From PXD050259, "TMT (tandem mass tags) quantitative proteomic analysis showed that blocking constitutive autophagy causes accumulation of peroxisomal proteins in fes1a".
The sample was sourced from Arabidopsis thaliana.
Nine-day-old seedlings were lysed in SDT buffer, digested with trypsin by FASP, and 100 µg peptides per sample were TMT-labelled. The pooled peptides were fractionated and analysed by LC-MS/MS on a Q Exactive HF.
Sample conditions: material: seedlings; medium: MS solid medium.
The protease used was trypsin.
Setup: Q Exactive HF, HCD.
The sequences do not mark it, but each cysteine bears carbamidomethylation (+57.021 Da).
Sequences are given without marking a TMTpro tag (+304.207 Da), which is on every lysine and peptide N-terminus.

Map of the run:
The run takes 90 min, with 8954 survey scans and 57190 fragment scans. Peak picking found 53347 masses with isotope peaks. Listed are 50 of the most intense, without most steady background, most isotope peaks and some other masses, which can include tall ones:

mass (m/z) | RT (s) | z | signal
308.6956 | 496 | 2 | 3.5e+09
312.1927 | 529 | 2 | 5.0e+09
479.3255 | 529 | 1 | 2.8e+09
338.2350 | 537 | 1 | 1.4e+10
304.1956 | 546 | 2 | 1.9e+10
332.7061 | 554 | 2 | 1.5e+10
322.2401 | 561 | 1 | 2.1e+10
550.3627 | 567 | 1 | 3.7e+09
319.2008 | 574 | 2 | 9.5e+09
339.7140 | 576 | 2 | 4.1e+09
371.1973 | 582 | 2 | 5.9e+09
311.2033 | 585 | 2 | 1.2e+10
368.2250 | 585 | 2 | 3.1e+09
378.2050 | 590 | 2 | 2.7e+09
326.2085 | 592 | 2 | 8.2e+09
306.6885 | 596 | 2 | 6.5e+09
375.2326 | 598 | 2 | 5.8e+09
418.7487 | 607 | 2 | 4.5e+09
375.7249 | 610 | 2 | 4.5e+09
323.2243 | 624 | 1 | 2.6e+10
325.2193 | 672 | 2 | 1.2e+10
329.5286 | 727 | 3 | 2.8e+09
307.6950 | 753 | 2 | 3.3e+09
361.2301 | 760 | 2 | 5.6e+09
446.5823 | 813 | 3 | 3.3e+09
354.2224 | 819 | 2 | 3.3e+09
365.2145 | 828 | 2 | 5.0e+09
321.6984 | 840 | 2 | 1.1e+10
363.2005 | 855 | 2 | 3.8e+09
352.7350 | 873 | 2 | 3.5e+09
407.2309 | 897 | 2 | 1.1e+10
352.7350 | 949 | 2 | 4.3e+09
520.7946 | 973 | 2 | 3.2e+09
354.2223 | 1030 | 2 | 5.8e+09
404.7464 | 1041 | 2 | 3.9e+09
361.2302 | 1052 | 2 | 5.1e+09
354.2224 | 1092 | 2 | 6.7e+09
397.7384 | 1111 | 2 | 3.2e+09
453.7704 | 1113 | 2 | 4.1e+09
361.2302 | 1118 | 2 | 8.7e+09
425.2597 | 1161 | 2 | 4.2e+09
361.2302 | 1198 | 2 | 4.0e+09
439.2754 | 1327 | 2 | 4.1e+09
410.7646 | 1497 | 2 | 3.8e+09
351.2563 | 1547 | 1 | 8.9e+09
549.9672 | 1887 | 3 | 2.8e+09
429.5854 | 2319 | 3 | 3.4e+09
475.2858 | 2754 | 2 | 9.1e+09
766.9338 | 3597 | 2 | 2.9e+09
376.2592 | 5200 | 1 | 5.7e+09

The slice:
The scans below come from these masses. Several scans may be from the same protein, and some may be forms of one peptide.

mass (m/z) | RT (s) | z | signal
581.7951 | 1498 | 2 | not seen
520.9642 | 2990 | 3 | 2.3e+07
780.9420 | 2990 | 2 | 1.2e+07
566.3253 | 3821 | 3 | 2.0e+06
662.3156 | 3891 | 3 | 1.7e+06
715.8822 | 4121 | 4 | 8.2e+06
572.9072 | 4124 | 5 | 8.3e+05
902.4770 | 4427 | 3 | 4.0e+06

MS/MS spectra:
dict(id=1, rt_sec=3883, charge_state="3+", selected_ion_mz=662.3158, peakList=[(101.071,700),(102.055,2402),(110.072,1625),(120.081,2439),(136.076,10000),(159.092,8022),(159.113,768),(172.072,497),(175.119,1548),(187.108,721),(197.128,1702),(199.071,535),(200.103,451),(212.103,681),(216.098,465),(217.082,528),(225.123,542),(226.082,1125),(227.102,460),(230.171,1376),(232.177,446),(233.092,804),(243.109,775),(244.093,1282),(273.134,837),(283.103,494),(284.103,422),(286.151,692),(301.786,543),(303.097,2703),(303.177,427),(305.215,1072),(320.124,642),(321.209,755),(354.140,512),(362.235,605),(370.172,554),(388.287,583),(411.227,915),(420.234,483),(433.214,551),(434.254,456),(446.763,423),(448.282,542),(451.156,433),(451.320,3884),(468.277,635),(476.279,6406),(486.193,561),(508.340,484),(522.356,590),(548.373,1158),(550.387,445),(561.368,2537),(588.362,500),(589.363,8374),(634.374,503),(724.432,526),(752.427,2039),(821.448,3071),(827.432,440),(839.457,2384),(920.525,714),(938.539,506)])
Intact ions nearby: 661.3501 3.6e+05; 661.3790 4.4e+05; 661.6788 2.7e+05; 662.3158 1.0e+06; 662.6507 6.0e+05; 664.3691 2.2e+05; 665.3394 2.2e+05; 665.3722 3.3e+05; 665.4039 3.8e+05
Candidate: GNIYSVNEGNAQNWD
Confidence in the match: very high, 99%
From: Fructose-1,6-bisphosphatase, cytosolic (CYFBP, Q9MA79)
Fragment assignments: 101.071 is immonium Q, 102.055 is immonium E, 136.076 is immonium Y, 159.092 is immonium W, 159.113 is int(SV-CO), 172.072 is int(GN), 187.108 is int(SV), 200.103 is int(AQ), 216.098 is int(NE-CO), 226.082 is int(NE-H2O), 243.109 is int(QN), 244.093 is int(NE), 305.215 is intact tag, 320.124 is y2, 362.235 is b1, 448.282 is a2, 476.279 is b2, 561.368 is a3, 589.363 is b3, 724.432 is a4, 752.427 is b4, 821.448 is b5-H2O, 839.457 is b5

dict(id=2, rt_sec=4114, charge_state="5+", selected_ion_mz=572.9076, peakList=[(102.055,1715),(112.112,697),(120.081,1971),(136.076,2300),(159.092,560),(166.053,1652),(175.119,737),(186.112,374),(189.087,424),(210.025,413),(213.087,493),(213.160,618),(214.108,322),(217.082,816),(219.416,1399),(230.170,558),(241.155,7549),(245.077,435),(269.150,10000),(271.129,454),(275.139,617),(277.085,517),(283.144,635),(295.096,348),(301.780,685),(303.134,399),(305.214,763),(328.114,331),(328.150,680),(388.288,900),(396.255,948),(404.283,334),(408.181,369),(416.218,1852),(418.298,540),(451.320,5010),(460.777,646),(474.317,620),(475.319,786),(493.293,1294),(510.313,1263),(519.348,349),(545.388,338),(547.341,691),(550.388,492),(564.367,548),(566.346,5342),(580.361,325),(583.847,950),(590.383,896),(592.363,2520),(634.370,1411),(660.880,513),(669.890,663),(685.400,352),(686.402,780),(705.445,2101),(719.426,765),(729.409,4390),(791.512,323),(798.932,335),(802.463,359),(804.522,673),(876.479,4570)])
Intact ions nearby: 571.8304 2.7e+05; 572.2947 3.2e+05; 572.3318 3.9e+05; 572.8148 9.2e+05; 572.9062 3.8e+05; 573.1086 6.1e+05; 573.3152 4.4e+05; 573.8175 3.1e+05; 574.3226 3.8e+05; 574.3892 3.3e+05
Candidate: TSVLVSEEDEEATFVEPSKR
Confidence in the match: very high, 99%
From: Fructose-1,6-bisphosphatase, cytosolic (CYFBP, Q9MA79)
Fragment assignments: 102.055 is immonium E, 120.081 is immonium F, 175.119 is y1, 305.214 is intact tag, 396.255 is y4^2+, 460.777 is y5^2+, 493.293 is b2, 510.313 is y6^2+, 564.367 is a3, 583.847 is y7^2+, 592.363 is b3, 634.370 is y8^2+, 660.880 is y9-H2O^2+, 669.890 is y9^2+, 705.445 is b4, 791.512 is y4, 798.932 is y11^2+, 804.522 is b5

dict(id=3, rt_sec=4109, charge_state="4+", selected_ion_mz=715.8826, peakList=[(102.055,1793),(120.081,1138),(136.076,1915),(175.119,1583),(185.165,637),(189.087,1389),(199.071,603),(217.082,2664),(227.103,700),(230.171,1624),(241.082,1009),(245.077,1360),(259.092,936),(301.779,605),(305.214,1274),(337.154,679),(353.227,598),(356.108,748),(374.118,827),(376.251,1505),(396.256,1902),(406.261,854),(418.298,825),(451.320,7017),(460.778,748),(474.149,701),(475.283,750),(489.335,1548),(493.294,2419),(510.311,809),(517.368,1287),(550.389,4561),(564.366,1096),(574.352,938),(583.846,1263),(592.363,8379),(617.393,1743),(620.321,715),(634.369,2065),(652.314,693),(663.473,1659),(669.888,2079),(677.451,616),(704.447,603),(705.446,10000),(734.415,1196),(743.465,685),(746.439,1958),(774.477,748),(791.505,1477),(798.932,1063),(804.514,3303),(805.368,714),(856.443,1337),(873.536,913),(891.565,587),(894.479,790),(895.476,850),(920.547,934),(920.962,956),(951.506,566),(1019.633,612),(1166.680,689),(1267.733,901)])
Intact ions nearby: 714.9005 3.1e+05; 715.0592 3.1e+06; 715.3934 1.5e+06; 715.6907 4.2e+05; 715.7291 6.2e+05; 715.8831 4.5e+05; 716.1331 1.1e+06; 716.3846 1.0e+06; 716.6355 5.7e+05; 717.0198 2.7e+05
The same neutral mass as scan 2, at another charge and at about the same time. Shared peaks include scan 2's y4, y4^2+, y5^2+, y6^2+, y7^2+, y8^2+, y9^2+ and y11^2+.
Candidate: TSVLVSEEDEEATFVEPSKR
Confidence in the match: very high, 99%
From: Fructose-1,6-bisphosphatase, cytosolic (CYFBP, Q9MA79)
Fragment assignments: 102.055 is immonium E, 120.081 is immonium F, 175.119 is y1, 189.087 is int(SE-CO), 199.071 is int(SE-H2O), 217.082 is int(SE), 227.103 is int(EP), 241.082 is int(EE-H2O), 245.077 is int(ED), 259.092 is int(EE), 305.214 is intact tag, 356.108 is int(EED-H2O), 374.118 is int(EED), 396.256 is y4^2+, 406.261 is b1, 460.778 is y5^2+, 475.283 is b2-H2O, 493.294 is b2, 510.311 is y6^2+, 564.366 is a3, 574.352 is b3-H2O, 583.846 is y7^2+, 592.363 is b3, 617.393 is int(PSK), 634.369 is y8^2+, 669.888 is y9^2+, 677.451 is a4, 705.446 is b4, 734.415 is y10^2+, 746.439 is int(EPSK), 774.477 is y4-NH3, 791.505 is y4, 798.932 is y11^2+, 804.514 is b5, 856.443 is y12^2+, 873.536 is b6-H2O, 920.547 is y5, 920.962 is y13^2+, 1166.680 is y7, 1267.733 is y8

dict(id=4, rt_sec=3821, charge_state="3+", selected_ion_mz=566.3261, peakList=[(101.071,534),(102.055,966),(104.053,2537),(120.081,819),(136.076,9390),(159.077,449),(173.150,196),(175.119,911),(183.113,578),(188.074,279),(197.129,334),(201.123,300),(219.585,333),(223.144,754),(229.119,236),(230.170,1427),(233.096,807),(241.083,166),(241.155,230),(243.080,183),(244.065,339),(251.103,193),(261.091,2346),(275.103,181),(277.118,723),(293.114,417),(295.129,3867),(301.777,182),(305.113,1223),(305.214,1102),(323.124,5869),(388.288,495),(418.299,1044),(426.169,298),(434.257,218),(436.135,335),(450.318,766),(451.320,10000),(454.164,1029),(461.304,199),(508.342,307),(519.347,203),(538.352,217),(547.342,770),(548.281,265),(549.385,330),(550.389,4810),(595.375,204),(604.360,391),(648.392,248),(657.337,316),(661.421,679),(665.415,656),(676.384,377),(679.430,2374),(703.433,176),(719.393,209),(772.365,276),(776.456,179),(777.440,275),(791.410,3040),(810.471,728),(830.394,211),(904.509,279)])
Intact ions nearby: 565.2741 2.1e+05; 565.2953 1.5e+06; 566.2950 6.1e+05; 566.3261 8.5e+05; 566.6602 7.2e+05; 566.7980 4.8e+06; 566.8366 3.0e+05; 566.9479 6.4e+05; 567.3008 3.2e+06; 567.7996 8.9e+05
Candidate: LEEDLQVDK
Confidence in the match: moderate, 75%
Other contenders: LEEDLQDVK, very low, 10%
The peaks leave doubt about the order of one residue pair.
From: ATP synthase mitochondrial F1 complex assembly factor 2 (AXX17_At5g38390, A0A178U9M1), if the peptide is right
Fragment assignments (best match): 101.071 is immonium Q, 102.055 is immonium E, 305.214 is intact tag, 418.299 is b1, 451.320 is y1, 519.347 is a2, 547.342 is b2, 648.392 is a3, 665.415 is y3, 676.384 is b3, 791.410 is b4

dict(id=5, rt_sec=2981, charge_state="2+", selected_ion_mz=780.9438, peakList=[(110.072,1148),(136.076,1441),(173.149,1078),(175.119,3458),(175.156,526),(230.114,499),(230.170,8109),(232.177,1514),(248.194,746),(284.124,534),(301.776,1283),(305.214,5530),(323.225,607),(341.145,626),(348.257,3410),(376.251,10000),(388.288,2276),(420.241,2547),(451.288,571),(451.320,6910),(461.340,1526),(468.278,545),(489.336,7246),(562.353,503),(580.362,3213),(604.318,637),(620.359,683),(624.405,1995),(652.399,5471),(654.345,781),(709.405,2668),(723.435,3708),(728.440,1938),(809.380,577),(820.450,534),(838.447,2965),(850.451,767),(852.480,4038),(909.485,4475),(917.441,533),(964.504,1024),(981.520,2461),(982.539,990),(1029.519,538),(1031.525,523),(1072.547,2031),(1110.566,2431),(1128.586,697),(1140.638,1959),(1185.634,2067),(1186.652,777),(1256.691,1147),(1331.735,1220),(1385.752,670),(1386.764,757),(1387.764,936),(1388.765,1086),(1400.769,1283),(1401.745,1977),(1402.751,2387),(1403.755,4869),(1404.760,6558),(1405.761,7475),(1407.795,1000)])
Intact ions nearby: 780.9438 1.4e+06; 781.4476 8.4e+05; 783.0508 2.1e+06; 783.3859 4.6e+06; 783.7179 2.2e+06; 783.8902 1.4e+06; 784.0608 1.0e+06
Candidate: ALYAEEEK
Confidence in the match: very high, 99%
From: Fructose-1,6-bisphosphatase, cytosolic (CYFBP, Q9MA79)
Fragment assignments: 136.076 is immonium Y, 305.214 is intact tag, 348.257 is a1, 376.251 is b1, 451.320 is y1, 461.340 is a2, 489.336 is b2, 562.353 is y2-H2O, 580.362 is y2, 624.405 is a3, 652.399 is b3, 709.405 is y3, 723.435 is b4, 838.447 is y4, 852.480 is b5, 909.485 is y5, 981.520 is b6, 1072.547 is y6, 1110.566 is b7, 1185.634 is y7

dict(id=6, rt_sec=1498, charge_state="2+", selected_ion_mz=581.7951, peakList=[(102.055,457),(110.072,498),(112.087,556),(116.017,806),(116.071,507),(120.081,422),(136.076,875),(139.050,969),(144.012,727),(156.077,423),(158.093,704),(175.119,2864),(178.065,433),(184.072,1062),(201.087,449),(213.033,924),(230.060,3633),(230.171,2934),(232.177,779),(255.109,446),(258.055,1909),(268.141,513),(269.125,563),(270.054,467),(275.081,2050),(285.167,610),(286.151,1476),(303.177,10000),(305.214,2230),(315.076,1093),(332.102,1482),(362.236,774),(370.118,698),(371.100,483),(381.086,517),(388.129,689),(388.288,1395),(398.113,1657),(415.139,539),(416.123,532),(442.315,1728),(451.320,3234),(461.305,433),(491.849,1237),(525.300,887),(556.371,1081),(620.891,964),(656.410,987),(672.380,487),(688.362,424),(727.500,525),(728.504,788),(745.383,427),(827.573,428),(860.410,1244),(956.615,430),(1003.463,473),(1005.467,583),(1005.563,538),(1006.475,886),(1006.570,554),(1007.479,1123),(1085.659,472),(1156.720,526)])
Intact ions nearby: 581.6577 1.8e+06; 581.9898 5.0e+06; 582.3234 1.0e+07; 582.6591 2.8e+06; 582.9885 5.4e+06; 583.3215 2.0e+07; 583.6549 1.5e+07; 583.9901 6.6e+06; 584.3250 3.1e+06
Candidate: GYYGDQR
Confidence in the match: very high, 99%
From: NDR1/HIN1-like protein 2 (NHL2, Q9SRN1) (or a close relative)
Fragment assignments: 112.087 is immonium R-NH3, 136.076 is immonium Y, 158.093 is y1-NH3, 175.119 is y1, 285.167 is y2-H2O, 286.151 is y2-NH3, 303.177 is y2, 305.214 is intact tag, 362.236 is b1, 525.300 is b2, 688.362 is b3, 745.383 is b4, 860.410 is b5

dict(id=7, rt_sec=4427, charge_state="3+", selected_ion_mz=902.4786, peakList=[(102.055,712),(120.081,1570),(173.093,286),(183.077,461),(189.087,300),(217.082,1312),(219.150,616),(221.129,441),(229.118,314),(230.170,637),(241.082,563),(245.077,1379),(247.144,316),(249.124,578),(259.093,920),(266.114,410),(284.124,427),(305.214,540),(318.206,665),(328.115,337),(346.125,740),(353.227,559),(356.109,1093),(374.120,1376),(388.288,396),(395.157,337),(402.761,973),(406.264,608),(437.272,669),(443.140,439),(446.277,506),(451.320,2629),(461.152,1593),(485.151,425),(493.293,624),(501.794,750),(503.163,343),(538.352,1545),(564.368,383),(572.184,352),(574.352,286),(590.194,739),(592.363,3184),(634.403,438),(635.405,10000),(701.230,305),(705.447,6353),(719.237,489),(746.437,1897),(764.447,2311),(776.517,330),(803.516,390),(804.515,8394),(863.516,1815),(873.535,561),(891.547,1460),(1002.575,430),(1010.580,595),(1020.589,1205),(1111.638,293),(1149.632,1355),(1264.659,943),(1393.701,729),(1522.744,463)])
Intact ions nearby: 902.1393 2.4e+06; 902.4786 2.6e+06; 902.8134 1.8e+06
Candidate: TSVLVSEEDEEATFVEPSK as its M+1 isotope
Confidence in the match: very high, 99%
From: Fructose-1,6-bisphosphatase, cytosolic (CYFBP, Q9MA79)
Fragment assignments: 102.055 is immonium E, 120.081 is immonium F, 173.093 is int(AT), 189.087 is int(SE-CO), 217.082 is int(SE), 219.150 is int(FV-CO), 221.129 is int(TF-CO), 229.118 is int(VE), 241.082 is int(EE-H2O), 245.077 is int(ED), 247.144 is int(FV), 249.124 is int(TF), 259.093 is int(EE), 305.214 is intact tag, 318.206 is y3^2+, 328.115 is int(SEE-H2O), 346.125 is int(SEE), 356.109 is int(EED-H2O), 374.120 is int(EED), 406.264 is b1, 451.320 is y1, 461.152 is int(SEED), 493.293 is b2, 503.163 is int(EEDE), 538.352 is y2, 564.368 is a3, 574.352 is b3-H2O, 592.363 is b3, 635.405 is y3, 705.447 is b4, 746.437 is y4-H2O, 764.447 is y4, 776.517 is a5, 804.515 is b5, 863.516 is y5, 873.535 is b6-H2O, 891.547 is b6, 1002.575 is b7-H2O, 1010.580 is y6, 1020.589 is b7, 1111.638 is y7, 1149.632 is b8, 1264.659 is b9, 1393.701 is b10, 1522.744 is b11

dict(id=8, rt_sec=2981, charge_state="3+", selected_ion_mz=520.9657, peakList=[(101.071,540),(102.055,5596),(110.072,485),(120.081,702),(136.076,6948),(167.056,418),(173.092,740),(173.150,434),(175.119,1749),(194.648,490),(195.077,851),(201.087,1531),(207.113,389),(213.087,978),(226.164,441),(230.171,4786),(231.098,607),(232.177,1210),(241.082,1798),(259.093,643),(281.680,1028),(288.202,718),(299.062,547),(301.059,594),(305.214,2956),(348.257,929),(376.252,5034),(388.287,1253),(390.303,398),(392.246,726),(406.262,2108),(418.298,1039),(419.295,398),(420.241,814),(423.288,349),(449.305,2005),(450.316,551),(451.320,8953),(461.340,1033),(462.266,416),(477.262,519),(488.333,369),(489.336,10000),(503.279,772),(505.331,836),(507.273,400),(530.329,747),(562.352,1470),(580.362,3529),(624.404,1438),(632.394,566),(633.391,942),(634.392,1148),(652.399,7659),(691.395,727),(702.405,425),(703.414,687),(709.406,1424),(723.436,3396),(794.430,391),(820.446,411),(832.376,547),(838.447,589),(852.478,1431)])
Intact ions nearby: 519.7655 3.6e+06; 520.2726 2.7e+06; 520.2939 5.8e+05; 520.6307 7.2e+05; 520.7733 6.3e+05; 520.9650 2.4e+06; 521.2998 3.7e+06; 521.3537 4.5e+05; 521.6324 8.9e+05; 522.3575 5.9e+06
The same neutral mass as scan 5, in a different charge state and at about the same time. The peaks in common include that scan's b2, b3, b4, b5, y1, y2, y3 and y4.
Candidate: ALYAEEEK
Confidence in the match: very high, 99%
From: Fructose-1,6-bisphosphatase, cytosolic (CYFBP, Q9MA79)
Fragment assignments: 102.055 is immonium E, 136.076 is immonium Y, 173.092 is int(AE-CO), 201.087 is int(AE), 226.164 is y1^2+, 231.098 is int(EE-CO), 241.082 is int(EE-H2O), 259.093 is int(EE), 281.680 is y2-H2O^2+, 305.214 is intact tag, 348.257 is a1, 376.252 is b1, 451.320 is y1, 461.340 is a2, 489.336 is b2, 562.352 is y2-H2O, 580.362 is y2, 624.404 is a3, 634.392 is b3-H2O, 652.399 is b3, 691.395 is y3-H2O, 709.406 is y3, 723.436 is b4, 838.447 is y4, 852.478 is b5

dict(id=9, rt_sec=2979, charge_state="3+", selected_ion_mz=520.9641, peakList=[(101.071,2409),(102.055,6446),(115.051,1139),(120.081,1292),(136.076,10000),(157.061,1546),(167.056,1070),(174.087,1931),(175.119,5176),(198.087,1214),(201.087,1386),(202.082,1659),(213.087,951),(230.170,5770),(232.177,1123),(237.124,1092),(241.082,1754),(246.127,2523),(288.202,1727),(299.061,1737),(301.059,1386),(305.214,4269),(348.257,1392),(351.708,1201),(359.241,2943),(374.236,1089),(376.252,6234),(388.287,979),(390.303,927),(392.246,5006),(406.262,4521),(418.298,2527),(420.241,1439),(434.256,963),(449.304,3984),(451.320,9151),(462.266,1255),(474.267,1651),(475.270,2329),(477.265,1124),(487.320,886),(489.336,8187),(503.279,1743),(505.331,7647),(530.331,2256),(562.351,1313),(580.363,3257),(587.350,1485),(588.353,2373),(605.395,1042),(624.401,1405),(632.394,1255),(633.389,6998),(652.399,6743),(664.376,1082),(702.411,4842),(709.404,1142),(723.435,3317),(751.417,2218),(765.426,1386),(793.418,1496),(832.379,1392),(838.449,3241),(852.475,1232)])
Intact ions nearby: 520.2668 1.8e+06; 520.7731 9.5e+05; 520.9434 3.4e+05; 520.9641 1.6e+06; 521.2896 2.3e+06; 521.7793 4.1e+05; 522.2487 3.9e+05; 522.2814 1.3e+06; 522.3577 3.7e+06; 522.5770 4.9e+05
The same neutral mass as scan 5, at another charge and at about the same time. Shared peaks include that scan's b2, b3, b4, b5, y1, y2, y3 and y4.
Candidate: ALYAEEEK
Confidence in the match: very high, 99%
From: Fructose-1,6-bisphosphatase, cytosolic (CYFBP, Q9MA79)
Fragment assignments: 102.055 is immonium E, 136.076 is immonium Y, 305.214 is intact tag, 348.257 is a1, 376.252 is b1, 451.320 is y1, 489.336 is b2, 562.351 is y2-H2O, 580.363 is y2, 624.401 is a3, 652.399 is b3, 709.404 is y3, 723.435 is b4, 838.449 is y4, 852.475 is b5

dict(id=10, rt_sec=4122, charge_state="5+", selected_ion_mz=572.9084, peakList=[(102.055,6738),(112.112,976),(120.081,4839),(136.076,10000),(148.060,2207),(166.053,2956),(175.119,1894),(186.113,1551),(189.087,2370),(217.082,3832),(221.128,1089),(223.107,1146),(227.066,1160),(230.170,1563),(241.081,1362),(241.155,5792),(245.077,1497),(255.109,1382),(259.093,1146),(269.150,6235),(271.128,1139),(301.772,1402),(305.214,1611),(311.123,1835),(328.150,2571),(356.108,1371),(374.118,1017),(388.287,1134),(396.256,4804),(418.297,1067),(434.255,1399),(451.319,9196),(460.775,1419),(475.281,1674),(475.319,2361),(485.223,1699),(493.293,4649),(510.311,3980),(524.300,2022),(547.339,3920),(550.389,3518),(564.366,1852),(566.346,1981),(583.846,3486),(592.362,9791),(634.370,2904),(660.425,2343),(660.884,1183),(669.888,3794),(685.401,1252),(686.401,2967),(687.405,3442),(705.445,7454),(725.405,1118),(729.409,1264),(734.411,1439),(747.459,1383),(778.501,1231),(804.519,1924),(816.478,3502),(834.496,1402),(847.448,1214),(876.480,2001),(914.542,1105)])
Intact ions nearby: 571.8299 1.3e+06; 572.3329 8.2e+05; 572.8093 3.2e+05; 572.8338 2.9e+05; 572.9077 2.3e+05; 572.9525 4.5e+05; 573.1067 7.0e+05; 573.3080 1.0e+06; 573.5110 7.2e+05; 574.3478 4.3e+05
Same precursor as scan 2 and at about the same time. Recurring here: that scan's b5, y1, y4^2+, y5^2+, y6^2+, y7^2+, y8^2+ and y9^2+.
Candidate: TSVLVSEEDEEATFVEPSKR
Confidence in the match: very high, 99%
From: Fructose-1,6-bisphosphatase, cytosolic (CYFBP, Q9MA79)
Fragment assignments: 102.055 is immonium E, 120.081 is immonium F, 175.119 is y1, 305.214 is intact tag, 356.108 is int(EED-H2O), 374.118 is int(EED), 396.256 is y4^2+, 460.775 is y5^2+, 475.281 is b2-H2O, 493.293 is b2, 510.311 is y6^2+, 564.366 is a3, 583.846 is y7^2+, 592.362 is b3, 634.370 is y8^2+, 660.884 is y9-H2O^2+, 669.888 is y9^2+, 705.445 is b4, 725.405 is y10-H2O^2+, 734.411 is y10^2+, 804.519 is b5

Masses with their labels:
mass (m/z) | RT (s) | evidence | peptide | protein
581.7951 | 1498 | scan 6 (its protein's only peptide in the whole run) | GYYGDQR | NHL2 (or a close relative) (rests on one peptide)
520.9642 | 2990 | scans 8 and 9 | ALYAEEEK | CYFBP
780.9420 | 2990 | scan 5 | ALYAEEEK | CYFBP
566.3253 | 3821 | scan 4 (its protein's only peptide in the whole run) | LEEDLQVDK (uncertain) | ATP synthase mitochondrial F1 complex assembly factor 2 (A0A178U9M1), if the peptide is right (rests on one peptide)
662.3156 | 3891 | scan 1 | GNIYSVNEGNAQNWD | CYFBP
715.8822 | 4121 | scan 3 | TSVLVSEEDEEATFVEPSKR | CYFBP
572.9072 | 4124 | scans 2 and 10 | TSVLVSEEDEEATFVEPSKR | CYFBP
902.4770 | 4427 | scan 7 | TSVLVSEEDEEATFVEPSK as its M+1 isotope | CYFBP

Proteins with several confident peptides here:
- Scans 1, 2, 3, 5, 7, 8, 9 and 10: 4 peptides of Fructose-1,6-bisphosphatase, cytosolic (CYFBP, Q9MA79). These scans cover residues 94-113, 209-223 and 332-339 of its 341 residues.